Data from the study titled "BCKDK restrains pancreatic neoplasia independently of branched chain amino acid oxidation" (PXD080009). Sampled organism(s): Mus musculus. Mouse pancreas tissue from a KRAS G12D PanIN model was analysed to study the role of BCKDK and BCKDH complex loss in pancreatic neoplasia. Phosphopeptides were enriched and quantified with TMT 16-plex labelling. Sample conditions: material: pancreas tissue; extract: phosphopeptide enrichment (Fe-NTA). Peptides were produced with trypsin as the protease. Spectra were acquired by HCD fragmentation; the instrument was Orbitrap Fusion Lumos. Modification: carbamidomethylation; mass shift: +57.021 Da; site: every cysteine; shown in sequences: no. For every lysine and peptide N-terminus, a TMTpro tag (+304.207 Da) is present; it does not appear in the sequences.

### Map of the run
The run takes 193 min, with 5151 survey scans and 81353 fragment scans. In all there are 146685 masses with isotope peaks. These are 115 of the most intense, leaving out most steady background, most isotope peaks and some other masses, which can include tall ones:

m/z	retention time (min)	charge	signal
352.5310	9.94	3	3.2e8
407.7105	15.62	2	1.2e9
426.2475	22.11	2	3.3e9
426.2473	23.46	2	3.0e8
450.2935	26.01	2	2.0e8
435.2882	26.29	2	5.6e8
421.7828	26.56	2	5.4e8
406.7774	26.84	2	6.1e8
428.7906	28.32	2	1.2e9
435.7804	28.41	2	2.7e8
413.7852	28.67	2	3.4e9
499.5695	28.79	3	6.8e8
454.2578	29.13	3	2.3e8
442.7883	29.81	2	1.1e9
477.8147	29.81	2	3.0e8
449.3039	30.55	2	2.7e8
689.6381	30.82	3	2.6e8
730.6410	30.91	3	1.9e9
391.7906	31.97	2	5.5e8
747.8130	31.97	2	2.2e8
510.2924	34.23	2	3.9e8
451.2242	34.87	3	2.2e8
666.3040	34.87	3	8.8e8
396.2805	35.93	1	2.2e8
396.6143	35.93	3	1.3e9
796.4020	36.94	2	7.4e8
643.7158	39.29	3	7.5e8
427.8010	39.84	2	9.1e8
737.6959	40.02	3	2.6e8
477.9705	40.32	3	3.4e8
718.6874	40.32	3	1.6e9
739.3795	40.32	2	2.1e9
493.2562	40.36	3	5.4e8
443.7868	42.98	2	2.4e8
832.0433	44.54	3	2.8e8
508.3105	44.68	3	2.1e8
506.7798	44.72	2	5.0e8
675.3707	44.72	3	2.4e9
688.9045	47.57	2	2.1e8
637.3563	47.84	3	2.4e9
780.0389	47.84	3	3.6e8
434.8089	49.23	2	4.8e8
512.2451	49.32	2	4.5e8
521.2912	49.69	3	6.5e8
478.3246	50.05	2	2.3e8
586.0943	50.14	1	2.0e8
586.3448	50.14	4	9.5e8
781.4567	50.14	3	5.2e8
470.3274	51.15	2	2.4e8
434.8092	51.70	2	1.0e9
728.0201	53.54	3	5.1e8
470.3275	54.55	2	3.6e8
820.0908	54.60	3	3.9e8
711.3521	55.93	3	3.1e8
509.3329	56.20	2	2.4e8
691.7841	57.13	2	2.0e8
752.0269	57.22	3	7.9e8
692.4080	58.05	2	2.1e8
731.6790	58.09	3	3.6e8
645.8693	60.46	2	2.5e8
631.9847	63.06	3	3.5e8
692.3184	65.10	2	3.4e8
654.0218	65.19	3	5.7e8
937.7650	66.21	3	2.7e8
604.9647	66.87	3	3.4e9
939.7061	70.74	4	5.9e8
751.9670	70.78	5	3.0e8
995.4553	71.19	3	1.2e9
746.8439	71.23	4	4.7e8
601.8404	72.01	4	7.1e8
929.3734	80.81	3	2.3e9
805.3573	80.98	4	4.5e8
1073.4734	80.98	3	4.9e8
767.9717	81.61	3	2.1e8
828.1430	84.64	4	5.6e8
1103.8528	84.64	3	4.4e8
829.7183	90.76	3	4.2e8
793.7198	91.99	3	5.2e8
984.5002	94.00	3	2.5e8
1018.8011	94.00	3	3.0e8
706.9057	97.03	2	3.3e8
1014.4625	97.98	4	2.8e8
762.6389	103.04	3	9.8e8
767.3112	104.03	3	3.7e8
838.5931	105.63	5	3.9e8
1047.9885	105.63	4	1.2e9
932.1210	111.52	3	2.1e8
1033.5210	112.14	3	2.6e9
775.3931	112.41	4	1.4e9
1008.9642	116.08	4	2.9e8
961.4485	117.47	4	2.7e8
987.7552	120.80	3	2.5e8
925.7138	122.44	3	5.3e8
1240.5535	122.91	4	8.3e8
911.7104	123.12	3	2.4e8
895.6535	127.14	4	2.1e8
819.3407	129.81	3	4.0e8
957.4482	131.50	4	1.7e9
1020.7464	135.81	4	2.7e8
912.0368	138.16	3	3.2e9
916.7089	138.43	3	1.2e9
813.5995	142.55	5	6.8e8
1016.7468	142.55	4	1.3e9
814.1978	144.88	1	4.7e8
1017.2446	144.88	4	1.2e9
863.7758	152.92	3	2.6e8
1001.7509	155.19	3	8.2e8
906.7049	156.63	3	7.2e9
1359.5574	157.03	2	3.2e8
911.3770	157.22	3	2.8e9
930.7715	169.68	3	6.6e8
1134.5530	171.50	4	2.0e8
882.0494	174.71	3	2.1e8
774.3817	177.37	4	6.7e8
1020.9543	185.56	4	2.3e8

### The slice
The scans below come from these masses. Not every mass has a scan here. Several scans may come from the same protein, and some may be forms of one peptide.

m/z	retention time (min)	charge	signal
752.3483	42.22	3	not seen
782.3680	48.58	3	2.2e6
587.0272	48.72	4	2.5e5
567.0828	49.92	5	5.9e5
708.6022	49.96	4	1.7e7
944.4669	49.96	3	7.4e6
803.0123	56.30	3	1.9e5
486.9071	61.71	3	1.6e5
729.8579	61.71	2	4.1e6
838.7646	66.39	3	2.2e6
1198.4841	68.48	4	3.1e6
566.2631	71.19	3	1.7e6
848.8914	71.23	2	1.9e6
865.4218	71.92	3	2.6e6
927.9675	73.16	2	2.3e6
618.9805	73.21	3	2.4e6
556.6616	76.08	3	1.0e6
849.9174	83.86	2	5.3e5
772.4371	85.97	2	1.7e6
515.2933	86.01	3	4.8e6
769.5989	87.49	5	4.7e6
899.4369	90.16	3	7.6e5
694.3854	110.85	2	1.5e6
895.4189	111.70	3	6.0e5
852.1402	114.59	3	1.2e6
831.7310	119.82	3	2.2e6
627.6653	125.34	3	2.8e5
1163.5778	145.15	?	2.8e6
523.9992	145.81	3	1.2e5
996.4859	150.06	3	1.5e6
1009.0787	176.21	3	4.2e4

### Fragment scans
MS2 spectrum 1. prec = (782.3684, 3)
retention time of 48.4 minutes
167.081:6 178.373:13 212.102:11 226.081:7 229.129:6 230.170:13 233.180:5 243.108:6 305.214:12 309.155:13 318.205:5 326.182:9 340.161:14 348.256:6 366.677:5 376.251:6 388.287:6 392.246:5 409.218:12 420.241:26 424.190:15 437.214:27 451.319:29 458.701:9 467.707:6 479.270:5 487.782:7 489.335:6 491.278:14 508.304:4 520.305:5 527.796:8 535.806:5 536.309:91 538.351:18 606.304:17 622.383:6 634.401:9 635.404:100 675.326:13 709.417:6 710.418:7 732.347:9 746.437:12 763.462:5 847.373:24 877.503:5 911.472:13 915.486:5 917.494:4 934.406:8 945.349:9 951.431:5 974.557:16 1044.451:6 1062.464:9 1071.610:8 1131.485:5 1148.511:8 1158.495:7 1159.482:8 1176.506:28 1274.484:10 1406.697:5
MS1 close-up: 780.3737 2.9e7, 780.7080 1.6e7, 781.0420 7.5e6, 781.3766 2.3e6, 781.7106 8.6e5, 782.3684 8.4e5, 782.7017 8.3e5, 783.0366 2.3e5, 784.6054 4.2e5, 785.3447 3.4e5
Annotated peaks:
212.102: int. NP
243.108: int. QN
305.214: intact tag
309.155: int. NPP
318.205: y(3)(2+)
340.161: int. QNP
392.246: a(1)
420.241: b(1)
437.214: int. QNPP
451.319: y(1)
479.270: y(6)-NH3(2+)
487.782: y(6)(2+)
491.278: b(2)
527.796: y(7)-NH3(2+)
536.309: y(7)(2+)
538.351: y(2)
606.304: b(3)
635.404: y(3)
675.326: b(4)-H3PO4
732.347: b(5)-H3PO4
746.437: y(4)-NH3
763.462: y(4)
847.373: b(6)-H3PO4
877.503: y(5)
934.406: b(7)-H3PO4
945.349: b(6)
974.557: y(6)
1062.464: b(8)-H3PO4
1071.610: y(7)
1176.506: b(9)-H3PO4
1274.484: b(9)
Assignment: DADS[Phospho]GDSQNPPNQPSK
Confidence: 0.99

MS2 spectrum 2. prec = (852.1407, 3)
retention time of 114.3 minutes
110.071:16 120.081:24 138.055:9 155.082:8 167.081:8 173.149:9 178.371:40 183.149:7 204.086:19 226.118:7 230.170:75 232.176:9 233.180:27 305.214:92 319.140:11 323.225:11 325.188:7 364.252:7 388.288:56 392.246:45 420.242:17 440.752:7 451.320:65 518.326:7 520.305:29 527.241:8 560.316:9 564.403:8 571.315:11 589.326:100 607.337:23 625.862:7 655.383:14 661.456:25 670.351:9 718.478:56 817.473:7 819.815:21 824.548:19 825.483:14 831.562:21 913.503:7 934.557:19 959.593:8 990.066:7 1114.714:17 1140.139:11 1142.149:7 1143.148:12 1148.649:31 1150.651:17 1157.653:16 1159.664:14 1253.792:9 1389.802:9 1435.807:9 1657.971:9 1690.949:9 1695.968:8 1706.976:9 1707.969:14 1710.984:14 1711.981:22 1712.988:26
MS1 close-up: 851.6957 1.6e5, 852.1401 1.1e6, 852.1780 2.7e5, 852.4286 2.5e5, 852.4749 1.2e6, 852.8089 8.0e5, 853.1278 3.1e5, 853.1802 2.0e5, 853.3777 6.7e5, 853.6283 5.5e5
Annotated peaks:
305.214: intact tag
325.188: int. PIN
364.252: a(1)
392.246: b(1)
451.320: y(1)
520.305: b(2)
564.403: y(2)
589.326: b(3)-H3PO4
661.456: y(3)
718.478: y(4)
831.562: y(5)
913.503: b(6)-H3PO4
934.557: y(14)(2+)
1114.714: y(8)
1253.792: y(9)-NH3
1657.971: y(12)
Assignment: SQS[Phospho]PINCIRPSVLGPLK
Confidence: 0.99

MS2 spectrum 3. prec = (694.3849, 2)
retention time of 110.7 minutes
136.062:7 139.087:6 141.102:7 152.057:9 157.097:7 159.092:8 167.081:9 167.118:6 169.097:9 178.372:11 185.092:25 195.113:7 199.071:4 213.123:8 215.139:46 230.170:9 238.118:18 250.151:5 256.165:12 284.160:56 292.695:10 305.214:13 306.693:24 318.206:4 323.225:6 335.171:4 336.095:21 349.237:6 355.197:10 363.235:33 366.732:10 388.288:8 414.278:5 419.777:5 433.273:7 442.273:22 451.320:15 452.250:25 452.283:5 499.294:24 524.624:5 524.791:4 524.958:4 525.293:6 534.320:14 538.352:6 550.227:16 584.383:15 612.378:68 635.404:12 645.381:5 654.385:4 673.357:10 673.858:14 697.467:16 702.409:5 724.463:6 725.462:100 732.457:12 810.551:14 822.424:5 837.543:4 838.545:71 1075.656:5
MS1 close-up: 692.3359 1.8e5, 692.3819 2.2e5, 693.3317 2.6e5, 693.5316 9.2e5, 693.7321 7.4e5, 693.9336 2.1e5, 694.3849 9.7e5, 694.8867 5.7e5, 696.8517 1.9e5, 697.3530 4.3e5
Annotated peaks:
141.102: int. PA-CO
169.097: int. PA
215.139: y(2)
284.160: y(3)-H3PO4
305.214: intact tag
336.095: int. PAS[Phospho]
355.197: y(4)-H3PO4
414.278: a(1)
419.777: b(5)(2+)
442.273: b(1)
452.250: y(5)-H3PO4
499.294: b(2)
550.227: y(5)
584.383: a(3)
612.378: b(3)
697.467: a(4)
725.462: b(4)
810.551: a(5)
838.545: b(5)
1075.656: b(8)-H3PO4
Assignment: HGLLLPAS[Phospho]PV
Confidence: 0.99

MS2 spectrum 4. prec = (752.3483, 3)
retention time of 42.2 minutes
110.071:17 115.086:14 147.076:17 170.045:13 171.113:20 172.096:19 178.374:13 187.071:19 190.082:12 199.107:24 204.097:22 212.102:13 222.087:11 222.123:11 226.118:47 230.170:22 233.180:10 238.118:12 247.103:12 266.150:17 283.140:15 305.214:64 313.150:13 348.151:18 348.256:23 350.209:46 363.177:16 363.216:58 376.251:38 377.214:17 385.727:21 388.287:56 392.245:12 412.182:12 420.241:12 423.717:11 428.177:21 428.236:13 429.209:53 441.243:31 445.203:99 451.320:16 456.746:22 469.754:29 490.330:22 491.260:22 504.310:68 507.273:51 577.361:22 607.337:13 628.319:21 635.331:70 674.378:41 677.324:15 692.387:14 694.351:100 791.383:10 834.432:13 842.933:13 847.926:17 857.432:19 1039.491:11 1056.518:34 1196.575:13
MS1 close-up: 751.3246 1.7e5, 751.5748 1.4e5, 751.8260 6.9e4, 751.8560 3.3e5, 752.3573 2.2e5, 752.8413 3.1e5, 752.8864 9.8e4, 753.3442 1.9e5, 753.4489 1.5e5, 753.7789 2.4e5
Annotated peaks:
190.082: y(2)
247.103: y(3)
305.214: intact tag
348.151: y(4)
392.245: b(1)
428.177: y(5)-NH3
445.203: y(5)
507.273: b(2)
607.337: a(3)
635.331: b(3)
791.383: b(5)-H2O
1039.491: b(7)
Assignment: SDQSSTEDS[Phospho]GKPTGGN
Confidence: 0.40
Also possible: SDQS[Phospho]STEDSGKPTGGN 0.30; SDQSS[Phospho]TEDSGKPTGGN 0.25; SDQSST[Phospho]EDSGKPTGGN 0.05
The doubt is over which residue is modified.

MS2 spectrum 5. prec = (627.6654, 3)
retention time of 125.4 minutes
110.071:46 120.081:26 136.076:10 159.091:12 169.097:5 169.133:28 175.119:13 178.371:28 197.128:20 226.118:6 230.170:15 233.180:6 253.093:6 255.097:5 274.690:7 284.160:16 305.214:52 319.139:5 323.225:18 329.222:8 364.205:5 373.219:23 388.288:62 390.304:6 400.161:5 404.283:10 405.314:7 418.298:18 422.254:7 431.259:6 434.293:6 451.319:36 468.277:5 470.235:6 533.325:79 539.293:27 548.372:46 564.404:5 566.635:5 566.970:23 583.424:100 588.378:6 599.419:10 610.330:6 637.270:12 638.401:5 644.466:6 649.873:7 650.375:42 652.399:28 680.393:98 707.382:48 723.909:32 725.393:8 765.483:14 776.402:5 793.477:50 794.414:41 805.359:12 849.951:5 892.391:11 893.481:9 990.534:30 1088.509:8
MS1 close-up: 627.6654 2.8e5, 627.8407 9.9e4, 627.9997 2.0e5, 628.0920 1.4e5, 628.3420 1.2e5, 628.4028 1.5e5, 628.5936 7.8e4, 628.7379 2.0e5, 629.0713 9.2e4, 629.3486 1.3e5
Annotated peaks:
120.081: immonium F
169.097: int. PA
169.133: int. PV-CO
175.119: y(1)
197.128: int. PV
284.160: int. PVS
305.214: intact tag
319.139: y(5)(2+)
373.219: y(3)
390.304: a(1)
418.298: b(1)
533.325: b(2)
539.293: y(5)-H3PO4
610.330: y(6)-H3PO4
637.270: y(5)
652.399: a(3)
680.393: b(3)
707.382: y(7)-H3PO4
765.483: a(4)
793.477: b(4)
794.414: y(8)-H3PO4
805.359: y(7)
892.391: y(8)
893.481: y(9)-H3PO4
990.534: y(10)-H3PO4
1088.509: y(10)
Assignment: IDFIPVSPAPS[Phospho]PTR
Confidence: 0.98

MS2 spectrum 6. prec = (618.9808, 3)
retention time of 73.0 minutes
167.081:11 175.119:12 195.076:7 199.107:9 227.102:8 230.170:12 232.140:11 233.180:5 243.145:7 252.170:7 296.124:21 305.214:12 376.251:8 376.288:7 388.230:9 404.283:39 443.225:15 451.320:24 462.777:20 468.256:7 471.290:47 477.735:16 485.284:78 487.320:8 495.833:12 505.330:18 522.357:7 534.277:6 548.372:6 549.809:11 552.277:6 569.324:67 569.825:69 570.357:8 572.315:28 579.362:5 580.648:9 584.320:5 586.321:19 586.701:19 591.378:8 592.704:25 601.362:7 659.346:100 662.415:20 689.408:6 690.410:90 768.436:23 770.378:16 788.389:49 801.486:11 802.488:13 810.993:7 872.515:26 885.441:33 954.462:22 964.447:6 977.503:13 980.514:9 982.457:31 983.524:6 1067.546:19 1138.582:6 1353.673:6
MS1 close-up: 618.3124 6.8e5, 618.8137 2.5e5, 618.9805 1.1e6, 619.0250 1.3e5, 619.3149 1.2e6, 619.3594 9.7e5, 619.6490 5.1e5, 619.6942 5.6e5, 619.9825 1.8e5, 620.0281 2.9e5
Annotated peaks:
175.119: y(1)
199.107: int. PE-CO
227.102: int. PE
232.140: y(2)
243.145: y(5)(2+)
305.214: intact tag
376.288: a(1)
388.230: y(4)
404.283: b(1)
443.225: y(9)(2+)
468.256: y(5)-NH3
477.735: y(10)-H3PO4(2+)
485.284: y(5)
487.320: b(2)-H2O
505.330: b(2)
534.277: y(11)-H3PO4(2+)
572.315: y(6)
586.321: p-H3PO4(3+)
591.378: a(3)
601.362: b(3)-H2O
659.346: y(7)
662.415: a(4)
690.410: b(4)
770.378: y(8)-H2O
788.389: y(8)
872.515: b(6)-H3PO4
885.441: y(9)
954.462: y(10)-H3PO4
1067.546: b(7)
1138.582: y(12)-H3PO4
1353.673: y(14)-H3PO4
Assignment: VTNAIS[Phospho]PESSPGVGR
Confidence: 0.99

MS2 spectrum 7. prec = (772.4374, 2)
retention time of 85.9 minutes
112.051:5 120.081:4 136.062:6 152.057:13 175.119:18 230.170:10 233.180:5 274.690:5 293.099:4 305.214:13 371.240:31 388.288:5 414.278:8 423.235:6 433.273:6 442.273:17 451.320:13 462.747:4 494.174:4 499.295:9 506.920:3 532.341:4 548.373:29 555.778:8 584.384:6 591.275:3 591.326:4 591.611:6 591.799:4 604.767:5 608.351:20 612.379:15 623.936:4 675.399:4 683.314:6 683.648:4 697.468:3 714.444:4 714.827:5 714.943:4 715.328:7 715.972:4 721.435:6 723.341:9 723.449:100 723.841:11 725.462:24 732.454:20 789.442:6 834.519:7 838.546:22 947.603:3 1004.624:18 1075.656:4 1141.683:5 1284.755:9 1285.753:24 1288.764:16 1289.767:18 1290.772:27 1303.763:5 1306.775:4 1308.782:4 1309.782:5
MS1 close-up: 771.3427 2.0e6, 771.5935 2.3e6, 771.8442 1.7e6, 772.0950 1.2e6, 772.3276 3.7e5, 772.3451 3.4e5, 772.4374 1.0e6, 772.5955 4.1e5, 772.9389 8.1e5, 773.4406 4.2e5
Against scan 3, the neutral mass is about 156.11 Da heavier. The peaks in common include that scan's b(1), b(2), b(3), b(4) and b(5). Moved by the same mass: that scan's y(2) to 371.240 (y(3) here).
Annotated peaks:
175.119: y(1)
305.214: intact tag
371.240: y(3)
414.278: a(1)
442.273: b(1)
499.295: b(2)
584.384: a(3)
608.351: y(6)-H3PO4
612.379: b(3)
697.468: a(4)
721.435: y(7)-H3PO4
723.449: p-H3PO4(2+)
725.462: b(4)
834.519: y(8)-H3PO4
838.546: b(5)
947.603: y(9)-H3PO4
1004.624: y(10)-H3PO4
1075.656: b(8)-H3PO4
Assignment: HGLLLPAS[Phospho]PVR
Confidence: 0.99

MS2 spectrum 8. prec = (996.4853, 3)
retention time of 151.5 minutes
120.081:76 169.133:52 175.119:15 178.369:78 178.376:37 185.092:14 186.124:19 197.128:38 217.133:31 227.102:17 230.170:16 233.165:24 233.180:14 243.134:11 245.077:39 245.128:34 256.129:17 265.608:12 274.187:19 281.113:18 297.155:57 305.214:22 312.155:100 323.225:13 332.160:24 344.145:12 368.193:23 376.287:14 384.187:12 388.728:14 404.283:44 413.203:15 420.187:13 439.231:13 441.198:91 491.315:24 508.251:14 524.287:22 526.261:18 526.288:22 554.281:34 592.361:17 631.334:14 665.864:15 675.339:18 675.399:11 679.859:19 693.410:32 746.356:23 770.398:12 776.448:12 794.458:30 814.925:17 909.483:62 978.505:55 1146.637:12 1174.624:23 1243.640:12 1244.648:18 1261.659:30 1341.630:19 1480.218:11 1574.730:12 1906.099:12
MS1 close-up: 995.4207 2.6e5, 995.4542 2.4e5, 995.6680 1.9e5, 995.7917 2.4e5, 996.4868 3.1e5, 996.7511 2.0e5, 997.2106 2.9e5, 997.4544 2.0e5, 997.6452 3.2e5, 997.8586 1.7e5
Annotated peaks:
120.081: immonium F
256.129: int. SPA
297.155: int. PAQ
305.214: intact tag
312.155: int. PVD
332.160: int. SPF
344.145: int. VDE
368.193: int. PAQA
376.287: a(1)
384.187: int. SPAQ
404.283: b(1)
439.231: int. PAQAA
441.198: int. PVDE
491.315: b(2)
526.261: int. PAQAAS
554.281: int. PVDEL
592.361: b(3)
675.399: b(4)-H2O
693.410: b(4)
746.356: y(7)
776.448: b(5)-H2O
794.458: b(5)
909.483: b(6)
978.505: b(7)-H3PO4
1174.624: b(9)-H3PO4
1261.659: b(10)-H3PO4
1341.630: b(10)-H2O
Assignment: VSTTTDS[Phospho]PVSPAQAASPFIPVDELSS
Confidence: 0.80
Also possible: VSTTTDSPVS[Phospho]PAQAASPFIPVDELSS 0.05
The doubt is over which residue is modified.

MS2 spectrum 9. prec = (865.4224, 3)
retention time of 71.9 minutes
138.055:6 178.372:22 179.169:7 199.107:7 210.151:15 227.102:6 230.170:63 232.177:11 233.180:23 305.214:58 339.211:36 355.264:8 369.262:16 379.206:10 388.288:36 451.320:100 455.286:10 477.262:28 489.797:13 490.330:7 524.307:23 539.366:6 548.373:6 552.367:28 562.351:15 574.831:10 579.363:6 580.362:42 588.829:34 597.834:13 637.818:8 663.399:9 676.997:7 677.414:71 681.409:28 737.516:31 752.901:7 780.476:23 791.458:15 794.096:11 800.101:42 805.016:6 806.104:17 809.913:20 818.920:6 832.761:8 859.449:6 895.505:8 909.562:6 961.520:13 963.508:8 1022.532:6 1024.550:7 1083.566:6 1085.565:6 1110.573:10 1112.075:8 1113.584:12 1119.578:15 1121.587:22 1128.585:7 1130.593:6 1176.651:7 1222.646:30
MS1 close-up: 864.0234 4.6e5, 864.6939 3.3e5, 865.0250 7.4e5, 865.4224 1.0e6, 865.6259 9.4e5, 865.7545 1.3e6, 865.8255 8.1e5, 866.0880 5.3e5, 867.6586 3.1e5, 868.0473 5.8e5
Annotated peaks:
305.214: intact tag
451.320: y(1)
455.286: b(3)(2+)
477.262: b(2)
489.797: b(4)-H3PO4(2+)
552.367: y(2)
637.818: b(6)-H3PO4(2+)
663.399: y(3)-H2O
681.409: y(3)
780.476: y(4)
832.761: p-H3PO4(3+)
895.505: y(5)
909.562: b(3)
1024.550: y(6)
1222.646: y(8)
Assignment: GDKS[Phospho]S[Phospho]EPTEDVETK
Confidence: 0.95

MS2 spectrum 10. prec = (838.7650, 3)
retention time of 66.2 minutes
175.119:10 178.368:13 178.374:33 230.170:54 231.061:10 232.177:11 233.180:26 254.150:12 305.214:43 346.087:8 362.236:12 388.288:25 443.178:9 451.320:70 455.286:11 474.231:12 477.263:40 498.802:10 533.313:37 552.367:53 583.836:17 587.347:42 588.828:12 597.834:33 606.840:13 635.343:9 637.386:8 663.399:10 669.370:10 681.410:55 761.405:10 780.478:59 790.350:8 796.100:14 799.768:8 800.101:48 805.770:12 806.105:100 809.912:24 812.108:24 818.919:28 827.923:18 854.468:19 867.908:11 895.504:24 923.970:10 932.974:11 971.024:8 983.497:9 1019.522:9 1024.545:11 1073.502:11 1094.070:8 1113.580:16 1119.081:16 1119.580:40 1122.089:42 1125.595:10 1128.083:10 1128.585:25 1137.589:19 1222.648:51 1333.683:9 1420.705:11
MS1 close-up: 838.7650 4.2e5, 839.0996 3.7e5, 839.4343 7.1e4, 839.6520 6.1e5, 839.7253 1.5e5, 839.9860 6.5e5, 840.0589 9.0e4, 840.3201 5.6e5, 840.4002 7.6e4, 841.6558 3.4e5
Relative to scan 9, this peptide measures about 79.97 Da lighter. The peaks in common include scan 9's b(3)(2+), y(1), y(2), y(3), y(4), y(5), y(6) and y(8).
Annotated peaks:
305.214: intact tag
362.236: b(1)
443.178: int. PTED
451.320: y(1)
455.286: b(3)(2+)
477.263: b(2)
498.802: b(4)(2+)
533.313: b(5)-H3PO4(2+)
552.367: y(2)
597.834: b(6)-H3PO4(2+)
663.399: y(3)-H2O
681.410: y(3)
761.405: b(9)-H3PO4(2+)
780.478: y(4)
806.105: p-H3PO4(3+)
818.919: b(10)-H3PO4(2+)
867.908: b(10)(2+)
895.504: y(5)
932.974: b(12)-H3PO4(2+)
983.497: b(13)-H3PO4(2+)
1019.522: y(12)(2+)
1024.545: y(6)
1125.595: y(7)
1222.648: y(8)
1333.683: y(9)-H2O
1420.705: y(10)-H3PO4
Assignment: GDKSS[Phospho]EPTEDVETK
Confidence: 0.95

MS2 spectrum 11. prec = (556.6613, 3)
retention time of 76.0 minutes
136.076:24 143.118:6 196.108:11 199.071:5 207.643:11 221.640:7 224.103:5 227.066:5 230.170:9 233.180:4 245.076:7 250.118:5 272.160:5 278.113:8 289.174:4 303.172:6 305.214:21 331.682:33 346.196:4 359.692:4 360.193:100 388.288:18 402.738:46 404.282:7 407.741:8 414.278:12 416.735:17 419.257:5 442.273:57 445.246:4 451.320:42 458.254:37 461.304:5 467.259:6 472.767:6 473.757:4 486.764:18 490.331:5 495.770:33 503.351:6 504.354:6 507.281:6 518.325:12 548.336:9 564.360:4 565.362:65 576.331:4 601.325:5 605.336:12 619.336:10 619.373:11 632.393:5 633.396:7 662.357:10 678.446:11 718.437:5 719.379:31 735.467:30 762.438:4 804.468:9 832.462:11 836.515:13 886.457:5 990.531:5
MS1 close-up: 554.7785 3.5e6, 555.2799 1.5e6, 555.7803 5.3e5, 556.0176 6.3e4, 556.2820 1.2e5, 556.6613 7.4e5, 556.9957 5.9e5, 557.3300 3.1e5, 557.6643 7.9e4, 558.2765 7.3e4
Annotated peaks:
136.076: immonium Y
221.640: b(1)(2+)
272.160: int. GLT
278.113: int. YGG
303.172: b(2)(2+)
305.214: intact tag
331.682: b(3)(2+)
360.193: b(4)(2+)
414.278: a(1)
416.735: b(5)(2+)
442.273: b(1)
451.320: y(1)
458.254: b(6)-H2O(2+)
467.259: b(6)(2+)
486.764: b(7)-H2O(2+)
495.770: b(7)(2+)
548.336: y(2)-NH3
565.362: y(2)
605.336: b(2)
662.357: b(3)
678.446: y(3)
718.437: y(4)-NH3
719.379: b(4)
735.467: y(4)
804.468: a(5)
832.462: b(5)
836.515: y(5)
990.531: b(7)
Assignment: HYGGLTGLNK
Confidence: 0.99

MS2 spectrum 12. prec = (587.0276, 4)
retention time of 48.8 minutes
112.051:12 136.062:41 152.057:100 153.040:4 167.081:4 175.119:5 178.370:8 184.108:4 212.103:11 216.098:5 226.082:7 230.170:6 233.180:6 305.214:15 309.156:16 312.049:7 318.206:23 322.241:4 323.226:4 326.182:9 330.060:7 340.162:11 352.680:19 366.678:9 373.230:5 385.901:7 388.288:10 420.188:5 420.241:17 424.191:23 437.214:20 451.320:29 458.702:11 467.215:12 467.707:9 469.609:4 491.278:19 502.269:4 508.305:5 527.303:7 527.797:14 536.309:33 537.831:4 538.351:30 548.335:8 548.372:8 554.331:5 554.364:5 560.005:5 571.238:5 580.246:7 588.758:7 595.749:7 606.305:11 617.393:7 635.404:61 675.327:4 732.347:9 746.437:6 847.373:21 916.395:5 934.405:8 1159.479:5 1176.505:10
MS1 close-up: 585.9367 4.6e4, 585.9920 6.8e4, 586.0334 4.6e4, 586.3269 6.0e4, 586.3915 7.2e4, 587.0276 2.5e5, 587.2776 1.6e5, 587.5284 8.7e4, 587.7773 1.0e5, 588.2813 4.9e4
The same neutral mass as scan 1, in a different charge state and at about the same time. Recurring here: that scan's b(1), b(2), b(3), y(1), y(2), y(3), y(3)(2+) and y(7)(2+).
Annotated peaks:
305.214: intact tag
309.156: int. NPP
318.206: y(3)(2+)
340.162: int. QNP
373.230: y(4)-H2O(2+)
420.241: b(1)
437.214: int. QNPP
451.320: y(1)
491.278: b(2)
527.303: y(7)-H2O(2+)
527.797: y(7)-NH3(2+)
536.309: y(7)(2+)
538.351: y(2)
606.305: b(3)
617.393: y(3)-H2O
635.404: y(3)
675.327: b(4)-H3PO4
732.347: b(5)-H3PO4
746.437: y(4)-NH3
847.373: b(6)-H3PO4
934.405: b(7)-H3PO4
1176.505: b(9)-H3PO4
Assignment: DADS[Phospho]GDSQNPPNQPSK
Confidence: 0.99

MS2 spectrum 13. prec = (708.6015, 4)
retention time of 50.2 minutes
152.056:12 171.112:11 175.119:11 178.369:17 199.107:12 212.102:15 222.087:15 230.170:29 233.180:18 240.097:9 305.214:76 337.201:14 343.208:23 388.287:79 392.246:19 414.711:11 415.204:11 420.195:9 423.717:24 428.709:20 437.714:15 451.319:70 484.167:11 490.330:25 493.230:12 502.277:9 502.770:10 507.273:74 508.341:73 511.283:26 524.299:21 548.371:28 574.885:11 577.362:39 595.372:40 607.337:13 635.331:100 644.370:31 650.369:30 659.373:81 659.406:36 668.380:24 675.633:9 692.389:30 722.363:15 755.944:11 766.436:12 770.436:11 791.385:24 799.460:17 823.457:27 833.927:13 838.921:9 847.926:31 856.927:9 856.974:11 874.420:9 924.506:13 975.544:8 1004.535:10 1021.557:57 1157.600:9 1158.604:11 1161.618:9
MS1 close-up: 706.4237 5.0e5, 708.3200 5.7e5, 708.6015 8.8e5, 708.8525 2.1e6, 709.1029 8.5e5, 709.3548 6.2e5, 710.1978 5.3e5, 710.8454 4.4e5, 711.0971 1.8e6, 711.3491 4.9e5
Annotated peaks:
171.112: int. PT-CO
199.107: int. PT
305.214: intact tag
392.246: b(1)
451.319: y(1)
490.330: y(2)-H2O
502.277: y(8)-H2O(2+)
502.770: y(8)-NH3(2+)
507.273: b(2)
508.341: y(2)
511.283: y(8)(2+)
577.362: y(3)-H2O
595.372: y(3)
607.337: a(3)
635.331: b(3)
692.389: y(4)-NH3
722.363: b(4)
755.944: y(10)(2+)
766.436: y(5)
791.385: b(5)-H3PO4
799.460: y(11)(2+)
823.457: y(6)
856.927: b(11)-H3PO4(2+)
856.974: y(12)(2+)
924.506: y(7)
1004.535: y(8)-NH3
1021.557: y(8)
Assignment: SDQSS[Phospho]TEDSGKPTGGNSGK
Confidence: 0.85
Also possible: SDQSST[Phospho]EDSGKPTGGNSGK 0.10
The doubt is over which residue is modified.

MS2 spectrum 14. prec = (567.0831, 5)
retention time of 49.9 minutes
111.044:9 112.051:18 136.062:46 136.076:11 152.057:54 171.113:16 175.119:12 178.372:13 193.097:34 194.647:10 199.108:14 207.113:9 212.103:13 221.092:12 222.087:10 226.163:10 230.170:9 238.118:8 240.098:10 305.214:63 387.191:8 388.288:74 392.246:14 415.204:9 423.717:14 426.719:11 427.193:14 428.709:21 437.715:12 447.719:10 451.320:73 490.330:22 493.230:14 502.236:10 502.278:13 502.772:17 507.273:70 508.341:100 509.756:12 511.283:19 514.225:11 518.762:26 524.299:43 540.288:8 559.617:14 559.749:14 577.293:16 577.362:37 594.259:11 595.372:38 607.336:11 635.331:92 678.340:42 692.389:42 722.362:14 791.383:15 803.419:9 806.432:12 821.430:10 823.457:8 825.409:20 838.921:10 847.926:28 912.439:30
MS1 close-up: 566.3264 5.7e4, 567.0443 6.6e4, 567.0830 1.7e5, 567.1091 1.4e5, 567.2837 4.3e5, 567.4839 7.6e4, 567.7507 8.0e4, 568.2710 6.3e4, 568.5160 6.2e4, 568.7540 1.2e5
Same neutral mass as scan 13, at another charge and at about the same time. The peaks in common include that scan's b(2), b(3), b(4), y(1), y(2), y(3), y(6) and y(8)(2+).
Annotated peaks:
226.163: y(1)(2+)
305.214: intact tag
392.246: b(1)
427.193: int. PTGGN
451.320: y(1)
490.330: y(2)-H2O
502.278: y(8)-H2O(2+)
502.772: y(8)-NH3(2+)
507.273: b(2)
508.341: y(2)
511.283: y(8)(2+)
514.225: int. PTGGNS
577.362: y(3)-H2O
595.372: y(3)
607.336: a(3)
635.331: b(3)
692.389: y(4)-NH3
722.362: b(4)
791.383: b(5)-H3PO4
806.432: y(6)-NH3
823.457: y(6)
Assignment: SDQSS[Phospho]TEDSGKPTGGNSGK
Confidence: 0.55
Also possible: SDQSSTEDS[Phospho]GKPTGGNSGK 0.15; SDQSSTEDSGKPT[Phospho]GGNSGK 0.10; SDQSST[Phospho]EDSGKPTGGNSGK 0.10
The doubt is over which residue is modified.

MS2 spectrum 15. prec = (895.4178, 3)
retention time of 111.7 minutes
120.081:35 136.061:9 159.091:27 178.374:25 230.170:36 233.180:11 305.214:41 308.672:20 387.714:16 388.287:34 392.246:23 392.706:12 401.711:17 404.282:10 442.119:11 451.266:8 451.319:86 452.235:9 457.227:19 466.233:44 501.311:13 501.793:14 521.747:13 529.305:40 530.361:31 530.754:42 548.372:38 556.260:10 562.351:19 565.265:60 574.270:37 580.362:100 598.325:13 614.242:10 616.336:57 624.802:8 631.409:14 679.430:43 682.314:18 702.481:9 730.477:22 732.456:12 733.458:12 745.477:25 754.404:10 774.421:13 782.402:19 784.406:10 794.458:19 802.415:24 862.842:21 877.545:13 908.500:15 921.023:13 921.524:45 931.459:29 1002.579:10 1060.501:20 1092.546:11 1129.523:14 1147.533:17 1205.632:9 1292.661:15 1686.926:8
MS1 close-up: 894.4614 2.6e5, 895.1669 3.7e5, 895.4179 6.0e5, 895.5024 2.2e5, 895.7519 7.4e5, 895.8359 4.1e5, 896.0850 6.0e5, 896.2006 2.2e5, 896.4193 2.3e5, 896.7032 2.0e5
Annotated peaks:
120.081: immonium F
159.091: immonium W
305.214: intact tag
308.672: b(3)(2+)
392.246: b(1)
392.706: b(4)-H2O(2+)
401.711: b(4)(2+)
451.319: y(1)
457.227: b(5)-H2O(2+)
466.233: b(5)(2+)
501.311: a(2)
521.747: b(6)-H2O(2+)
529.305: b(2)
530.754: b(6)(2+)
562.351: y(2)-H2O
565.265: b(7)-H2O(2+)
574.270: b(7)(2+)
580.362: y(2)
598.325: b(3)-H2O
616.336: b(3)
679.430: y(3)
682.314: b(9)-H3PO4(2+)
774.421: a(4)
784.406: b(4)-H2O
794.458: y(4)
802.415: b(4)
908.500: y(5)
931.459: b(5)
1060.501: b(6)
1092.546: y(7)-H2O
1129.523: b(7)-H2O
1147.533: b(7)
1205.632: y(8)-H2O
1292.661: y(9)-H3PO4
Assignment: SHSWEESFS[Phospho]LSDNDVEK
Confidence: 0.50
Also possible: SHSWEESFSLS[Phospho]DNDVEK 0.45
The doubt is over which residue is modified.

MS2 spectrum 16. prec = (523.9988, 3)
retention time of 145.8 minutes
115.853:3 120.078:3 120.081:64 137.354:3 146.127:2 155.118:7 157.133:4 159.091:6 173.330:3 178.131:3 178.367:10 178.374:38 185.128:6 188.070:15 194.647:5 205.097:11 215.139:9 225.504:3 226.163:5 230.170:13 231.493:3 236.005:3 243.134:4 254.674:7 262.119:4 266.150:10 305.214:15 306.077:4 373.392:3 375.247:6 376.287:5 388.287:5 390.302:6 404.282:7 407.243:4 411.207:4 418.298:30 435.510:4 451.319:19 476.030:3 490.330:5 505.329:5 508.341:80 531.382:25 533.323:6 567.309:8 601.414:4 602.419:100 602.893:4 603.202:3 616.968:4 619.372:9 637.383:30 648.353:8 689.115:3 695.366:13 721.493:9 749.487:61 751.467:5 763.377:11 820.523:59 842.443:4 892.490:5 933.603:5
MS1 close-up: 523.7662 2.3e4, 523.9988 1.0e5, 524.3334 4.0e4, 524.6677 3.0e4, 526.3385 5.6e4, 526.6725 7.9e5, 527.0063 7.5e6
Annotated peaks:
120.081: immonium F
157.133: int. IA-CO
185.128: int. IA
215.139: int. LE-CO
226.163: y(1)(2+)
243.134: int. LE
254.674: y(2)(2+)
305.214: intact tag
390.302: a(1)
418.298: b(1)
451.319: y(1)
490.330: y(2)-H2O
508.341: y(2)
531.382: b(2)
602.419: b(3)
619.372: y(3)-H2O
637.383: y(3)
721.493: a(4)
749.487: b(4)
820.523: b(5)
933.603: b(6)
Assignment: IIAFALEGK
Confidence: 0.99

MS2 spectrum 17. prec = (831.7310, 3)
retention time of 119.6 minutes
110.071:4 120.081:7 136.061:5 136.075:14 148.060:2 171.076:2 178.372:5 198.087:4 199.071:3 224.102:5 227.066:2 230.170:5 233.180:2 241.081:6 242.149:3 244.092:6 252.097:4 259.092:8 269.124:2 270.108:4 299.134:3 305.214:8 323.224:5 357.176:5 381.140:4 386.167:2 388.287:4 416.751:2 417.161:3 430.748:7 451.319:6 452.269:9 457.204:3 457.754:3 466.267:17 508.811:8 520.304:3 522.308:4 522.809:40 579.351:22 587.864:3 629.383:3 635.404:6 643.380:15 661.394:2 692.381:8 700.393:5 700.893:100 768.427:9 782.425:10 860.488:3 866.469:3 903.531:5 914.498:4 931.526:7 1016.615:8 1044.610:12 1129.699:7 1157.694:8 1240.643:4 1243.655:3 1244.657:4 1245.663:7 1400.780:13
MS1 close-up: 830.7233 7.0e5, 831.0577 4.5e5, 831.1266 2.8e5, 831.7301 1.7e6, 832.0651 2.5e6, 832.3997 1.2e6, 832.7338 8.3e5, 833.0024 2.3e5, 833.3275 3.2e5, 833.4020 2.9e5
Annotated peaks:
136.075: immonium Y
148.060: y(1)
242.149: int. LQ
244.092: int. QD
259.092: y(2)-H2O
305.214: intact tag
357.176: int. LQD
417.161: y(4)-H2O
430.748: b(5)(2+)
457.754: b(6)-NH3(2+)
466.267: b(6)(2+)
522.809: b(7)(2+)
579.351: b(8)(2+)
643.380: b(9)(2+)
661.394: b(3)
692.381: b(10)-NH3(2+)
700.893: b(10)(2+)
782.425: b(11)(2+)
860.488: b(5)
866.469: b(13)-H3PO4(2+)
903.531: a(6)
914.498: b(6)-NH3
931.526: b(6)
1016.615: a(7)
1044.610: b(7)
1129.699: a(8)
1157.694: b(8)
1400.780: b(10)
Assignment: RAEAQALLQDYVS[Phospho]TQSAEE
Confidence: 0.80
Also possible: RAEAQALLQDYVSTQS[Phospho]AEE 0.15
The doubt is over which residue is modified.

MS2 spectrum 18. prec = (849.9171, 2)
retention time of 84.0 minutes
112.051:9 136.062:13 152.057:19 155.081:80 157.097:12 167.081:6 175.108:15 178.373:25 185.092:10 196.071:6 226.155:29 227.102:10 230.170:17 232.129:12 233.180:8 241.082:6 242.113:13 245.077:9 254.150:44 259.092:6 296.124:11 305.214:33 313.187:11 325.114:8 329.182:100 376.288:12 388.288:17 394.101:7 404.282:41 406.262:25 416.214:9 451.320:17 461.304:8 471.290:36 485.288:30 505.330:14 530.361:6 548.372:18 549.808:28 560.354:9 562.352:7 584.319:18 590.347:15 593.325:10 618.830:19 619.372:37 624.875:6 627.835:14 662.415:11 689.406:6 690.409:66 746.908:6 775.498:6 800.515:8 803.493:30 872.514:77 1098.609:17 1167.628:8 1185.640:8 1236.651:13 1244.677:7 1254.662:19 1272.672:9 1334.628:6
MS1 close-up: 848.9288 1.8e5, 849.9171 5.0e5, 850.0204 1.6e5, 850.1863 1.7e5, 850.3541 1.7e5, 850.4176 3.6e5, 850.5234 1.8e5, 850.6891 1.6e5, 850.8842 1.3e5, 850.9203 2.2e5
Compared with scan 6, the neutral mass is about 156.10 Da lighter. Recurring here: that scan's b(1), b(2) and b(4). Shifted by that mass: that scan's y(4) to 232.129 (y(3) here), y(5) to 329.182 (y(4) here), y(6) to 416.214 (y(5) here).
Annotated peaks:
157.097: y(2)-H2O
175.108: y(2)
232.129: y(3)
242.113: int. SPG
254.150: int. PGV
305.214: intact tag
329.182: y(4)
376.288: a(1)
394.101: int. S[Phospho]PE
404.282: b(1)
416.214: y(5)
505.330: b(2)
619.372: b(3)
662.415: a(4)
690.409: b(4)
775.498: a(5)
803.493: b(5)
872.514: b(6)-H3PO4
1098.609: b(8)-H3PO4
1185.640: b(9)-H3PO4
1272.672: b(10)-H3PO4
Assignment: VTNAIS[Phospho]PESSPGVG
Confidence: 0.99

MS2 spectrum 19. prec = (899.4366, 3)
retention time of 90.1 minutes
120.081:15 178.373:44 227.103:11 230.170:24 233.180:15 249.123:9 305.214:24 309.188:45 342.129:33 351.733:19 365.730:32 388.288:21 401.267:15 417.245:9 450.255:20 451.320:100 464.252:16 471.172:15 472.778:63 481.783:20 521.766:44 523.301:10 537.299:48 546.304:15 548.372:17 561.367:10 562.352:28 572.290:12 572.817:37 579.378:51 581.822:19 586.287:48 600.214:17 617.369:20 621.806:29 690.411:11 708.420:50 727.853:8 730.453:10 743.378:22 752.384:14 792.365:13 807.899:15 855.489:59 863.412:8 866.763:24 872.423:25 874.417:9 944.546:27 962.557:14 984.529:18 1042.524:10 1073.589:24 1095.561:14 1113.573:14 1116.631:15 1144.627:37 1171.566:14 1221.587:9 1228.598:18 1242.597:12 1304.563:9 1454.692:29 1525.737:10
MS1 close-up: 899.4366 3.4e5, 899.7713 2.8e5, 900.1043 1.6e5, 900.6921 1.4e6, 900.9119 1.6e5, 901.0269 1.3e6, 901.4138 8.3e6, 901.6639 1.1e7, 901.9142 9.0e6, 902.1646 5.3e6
Annotated peaks:
120.081: immonium F
227.103: int. PE
305.214: intact tag
309.188: b(3)-H3PO4(2+)
342.129: int. PED
365.730: b(4)-H3PO4(2+)
451.320: y(1)
464.252: b(5)(2+)
471.172: int. PEDE
472.778: b(6)-H3PO4(2+)
521.766: b(6)(2+)
537.299: b(7)-H3PO4(2+)
561.367: y(2)-H2O
562.352: y(2)-NH3
572.817: b(8)-H3PO4(2+)
579.378: y(2)
586.287: b(7)(2+)
600.214: int. PEDEE
617.369: b(3)-H3PO4
621.806: b(8)(2+)
690.411: y(3)-H2O
708.420: y(3)
727.853: y(9)(2+)
730.453: b(4)-H3PO4
743.378: b(11)-H3PO4(2+)
792.365: b(11)(2+)
807.899: b(12)-H3PO4(2+)
855.489: y(4)
872.423: b(13)-H3PO4(2+)
944.546: b(6)-H3PO4
984.529: y(5)
1042.524: b(6)
1073.589: b(7)-H3PO4
1095.561: y(6)-H2O
1113.573: y(6)
1144.627: b(8)-H3PO4
1171.566: b(7)
1228.598: y(7)
1242.597: b(8)
1454.692: y(9)
1525.737: y(10)
Assignment: RSS[Phospho]LVDEAPEDEEFEQK
Confidence: 0.70
Also possible: RS[Phospho]SLVDEAPEDEEFEQK 0.30
The doubt is over which residue is modified.

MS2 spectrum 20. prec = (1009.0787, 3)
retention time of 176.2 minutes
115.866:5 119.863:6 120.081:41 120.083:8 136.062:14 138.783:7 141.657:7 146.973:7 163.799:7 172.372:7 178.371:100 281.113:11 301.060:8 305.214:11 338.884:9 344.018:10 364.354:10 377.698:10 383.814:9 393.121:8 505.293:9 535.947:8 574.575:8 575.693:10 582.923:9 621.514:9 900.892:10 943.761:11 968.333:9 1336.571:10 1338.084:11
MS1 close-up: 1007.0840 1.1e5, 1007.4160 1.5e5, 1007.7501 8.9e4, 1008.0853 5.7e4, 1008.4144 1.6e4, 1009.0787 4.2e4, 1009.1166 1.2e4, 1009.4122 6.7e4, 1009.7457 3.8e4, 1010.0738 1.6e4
Annotated peaks: -
Assignment: not identified

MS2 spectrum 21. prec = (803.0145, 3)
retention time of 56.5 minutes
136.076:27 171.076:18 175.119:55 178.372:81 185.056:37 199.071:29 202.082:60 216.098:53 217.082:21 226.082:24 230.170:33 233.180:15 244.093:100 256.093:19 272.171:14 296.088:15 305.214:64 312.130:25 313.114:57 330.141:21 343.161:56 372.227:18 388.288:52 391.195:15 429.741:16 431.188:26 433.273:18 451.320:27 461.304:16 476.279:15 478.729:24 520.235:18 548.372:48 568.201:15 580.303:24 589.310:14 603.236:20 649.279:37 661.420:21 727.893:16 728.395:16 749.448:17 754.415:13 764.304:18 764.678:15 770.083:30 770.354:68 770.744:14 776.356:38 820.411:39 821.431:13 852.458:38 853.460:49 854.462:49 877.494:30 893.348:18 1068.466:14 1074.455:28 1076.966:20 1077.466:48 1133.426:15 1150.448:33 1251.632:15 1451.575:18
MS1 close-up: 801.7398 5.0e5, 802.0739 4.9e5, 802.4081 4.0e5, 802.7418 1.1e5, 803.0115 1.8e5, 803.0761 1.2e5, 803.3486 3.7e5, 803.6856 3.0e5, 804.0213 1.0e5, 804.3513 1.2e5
Annotated peaks:
175.119: y(1)
305.214: intact tag
372.227: b(4)-H3PO4(2+)
391.195: y(3)
429.741: b(5)-H3PO4(2+)
478.729: b(5)(2+)
520.235: y(4)
580.303: b(8)-H3PO4(2+)
649.279: y(5)
764.304: y(6)
770.354: p-H3PO4(3+)
893.348: y(7)
1133.426: y(9)-NH3
1150.448: y(9)
1451.575: y(12)
Assignment: NVRS[Phospho]DVSDQEEDEESER
Confidence: 0.99

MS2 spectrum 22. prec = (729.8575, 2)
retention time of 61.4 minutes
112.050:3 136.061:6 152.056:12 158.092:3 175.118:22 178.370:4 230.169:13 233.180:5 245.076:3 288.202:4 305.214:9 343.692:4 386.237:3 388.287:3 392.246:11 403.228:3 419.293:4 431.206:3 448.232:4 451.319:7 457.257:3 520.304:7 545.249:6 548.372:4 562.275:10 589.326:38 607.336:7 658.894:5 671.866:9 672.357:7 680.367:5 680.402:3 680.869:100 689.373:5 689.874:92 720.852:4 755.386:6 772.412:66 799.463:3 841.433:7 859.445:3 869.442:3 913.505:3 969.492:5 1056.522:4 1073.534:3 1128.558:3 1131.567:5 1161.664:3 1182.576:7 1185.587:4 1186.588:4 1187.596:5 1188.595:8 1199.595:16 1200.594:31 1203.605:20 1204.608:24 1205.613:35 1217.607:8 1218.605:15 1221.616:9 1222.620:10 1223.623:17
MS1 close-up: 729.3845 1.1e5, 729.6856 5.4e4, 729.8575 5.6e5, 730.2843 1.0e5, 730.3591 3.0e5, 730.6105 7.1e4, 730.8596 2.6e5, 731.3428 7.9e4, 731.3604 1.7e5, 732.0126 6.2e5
Compared with scan 2, the neutral mass is about 1095.70 Da lighter. The peaks in common include scan 2's b(1) and b(2). Shifted by that mass: that scan's y(12) to 562.275 (y(4) here).
Annotated peaks:
158.092: y(1)-NH3
175.118: y(1)
288.202: y(2)
305.214: intact tag
392.246: b(1)
431.206: y(3)-NH3
448.232: y(3)
520.304: b(2)
545.249: y(4)-NH3
562.275: y(4)
589.326: b(3)-H3PO4
680.869: p-H3PO4(2+)
720.852: p-H2O(2+)
755.386: y(6)-NH3
772.412: y(6)
799.463: b(5)-H3PO4
841.433: y(7)-H3PO4
913.505: b(6)-H3PO4
969.492: y(8)-H3PO4
1073.534: b(7)-H3PO4
Assignment: SQS[Phospho]PINCIR
Confidence: 0.99

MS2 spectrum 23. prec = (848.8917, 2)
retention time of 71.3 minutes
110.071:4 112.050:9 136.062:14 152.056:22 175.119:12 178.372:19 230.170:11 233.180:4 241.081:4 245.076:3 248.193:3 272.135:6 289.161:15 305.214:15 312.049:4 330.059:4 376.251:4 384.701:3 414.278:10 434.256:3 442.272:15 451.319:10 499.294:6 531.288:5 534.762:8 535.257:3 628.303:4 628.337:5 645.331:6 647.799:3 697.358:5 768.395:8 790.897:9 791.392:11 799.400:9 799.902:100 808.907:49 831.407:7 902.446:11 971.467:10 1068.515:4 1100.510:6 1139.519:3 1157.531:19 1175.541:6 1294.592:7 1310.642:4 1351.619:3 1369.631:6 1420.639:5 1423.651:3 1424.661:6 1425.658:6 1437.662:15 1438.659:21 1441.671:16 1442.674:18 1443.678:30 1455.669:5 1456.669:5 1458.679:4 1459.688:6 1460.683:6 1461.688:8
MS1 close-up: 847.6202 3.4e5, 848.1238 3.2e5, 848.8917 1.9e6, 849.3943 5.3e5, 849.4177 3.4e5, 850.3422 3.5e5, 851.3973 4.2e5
Annotated peaks:
110.071: immonium H
175.119: y(1)
272.135: y(2)-NH3
289.161: y(2)
305.214: intact tag
384.701: b(5)-H3PO4(2+)
414.278: a(1)
442.272: b(1)
499.294: b(2)
531.288: y(4)
534.762: b(7)-H3PO4(2+)
628.303: y(5)-NH3
628.337: b(3)
645.331: y(5)
697.358: b(4)-H3PO4
768.395: b(5)-H3PO4
799.902: p-H3PO4(2+)
831.407: y(6)
902.446: y(7)
971.467: y(8)-H3PO4
1068.515: b(7)-H3PO4
1100.510: y(9)-H3PO4
1157.531: y(10)-H3PO4
1310.642: b(9)-H3PO4
Assignment: HGES[Phospho]AWNLENR
Confidence: 0.99

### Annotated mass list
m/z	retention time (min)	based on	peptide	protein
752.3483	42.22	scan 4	SDQSSTEDS[Phospho]GKPTGGN (site uncertain)	Tgoln1 (or a close relative)
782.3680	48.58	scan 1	DADS[Phospho]GDSQNPPNQPSK	Tgoln1 (or a close relative)
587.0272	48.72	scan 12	DADS[Phospho]GDSQNPPNQPSK	Tgoln1 (or a close relative)
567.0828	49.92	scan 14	SDQSS[Phospho]TEDSGKPTGGNSGK (site uncertain)	Tgoln1 (or a close relative)
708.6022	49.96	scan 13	SDQSS[Phospho]TEDSGKPTGGNSGK (site uncertain)	Tgoln1 (or a close relative)
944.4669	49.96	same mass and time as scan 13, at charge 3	SDQSS[Phospho]TEDSGKPTGGNSGK (site uncertain)	Tgoln1 (or a close relative)
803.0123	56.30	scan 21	NVRS[Phospho]DVSDQEEDEESER	Pcm1
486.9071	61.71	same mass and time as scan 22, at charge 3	SQS[Phospho]PINCIR	Pabir1
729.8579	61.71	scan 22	SQS[Phospho]PINCIR	Pabir1
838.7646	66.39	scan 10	GDKSS[Phospho]EPTEDVETK	Tgoln1 (or a close relative)
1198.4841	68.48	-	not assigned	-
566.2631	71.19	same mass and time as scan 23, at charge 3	HGES[Phospho]AWNLENR	Pgam1
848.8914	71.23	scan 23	HGES[Phospho]AWNLENR	Pgam1
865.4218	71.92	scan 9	GDKS[Phospho]S[Phospho]EPTEDVETK	Tgoln1 (or a close relative)
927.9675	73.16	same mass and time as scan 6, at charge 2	VTNAIS[Phospho]PESSPGVGR	Pcm1
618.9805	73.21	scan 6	VTNAIS[Phospho]PESSPGVGR	Pcm1
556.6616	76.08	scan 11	HYGGLTGLNK	Pgam1 (or a close relative)
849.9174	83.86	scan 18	VTNAIS[Phospho]PESSPGVG	Pcm1
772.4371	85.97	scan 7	HGLLLPAS[Phospho]PVR	Pabir1
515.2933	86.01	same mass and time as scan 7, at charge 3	HGLLLPAS[Phospho]PVR	Pabir1
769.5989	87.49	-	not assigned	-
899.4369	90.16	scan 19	RSS[Phospho]LVDEAPEDEEFEQK (site uncertain)	Pcm1
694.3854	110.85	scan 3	HGLLLPAS[Phospho]PV	Pabir1
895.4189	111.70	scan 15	SHSWEESFS[Phospho]LSDNDVEK (site uncertain)	Pabir1
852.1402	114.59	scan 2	SQS[Phospho]PINCIRPSVLGPLK	Pabir1
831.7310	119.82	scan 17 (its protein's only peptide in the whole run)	RAEAQALLQDYVS[Phospho]TQSAEE (site uncertain)	Aarsd1 (rests on one peptide)
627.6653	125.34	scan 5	IDFIPVSPAPS[Phospho]PTR	Pabir1
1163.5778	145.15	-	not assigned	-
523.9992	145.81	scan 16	IIAFALEGK	Tgoln1 (or a close relative)
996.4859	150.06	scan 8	VSTTTDS[Phospho]PVSPAQAASPFIPVDELSS (site uncertain)	Pabir1
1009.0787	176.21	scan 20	not assigned	-

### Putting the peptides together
- Scans 1, 4, 9, 10, 12, 13, 14 and 16: 5 peptides of Trans-Golgi network integral membrane protein 1 (Tgoln1, Q62313). These scans cover residues 25-40, 126-144, 227-240 and 325-333 of its 353 residues. Each could also come from a close relative.
- Scans 2, 3, 5, 7, 8, 15 and 22: 7 peptides of P2R1A-PPP2R2A-interacting phosphatase regulator 1 (Pabir1, Q9DB52). These scans cover residues 66-76, 111-127, 134-147, 184-200 and 258-283 of its 284 residues.
- Scans 6, 18, 19 and 21: 4 peptides of Pericentriolar material 1 protein (Pcm1, Q9R0L6). These scans cover residues 60-74, 643-659 and 1763-1779 of its 2025 residues.
- Scans 11 and 23: 2 peptides of Phosphoglycerate mutase 1 (Pgam1, Q9DBJ1). These scans cover residues 11-21 and 91-100 of its 254 residues. 1 of the peptides could also come from a close relative.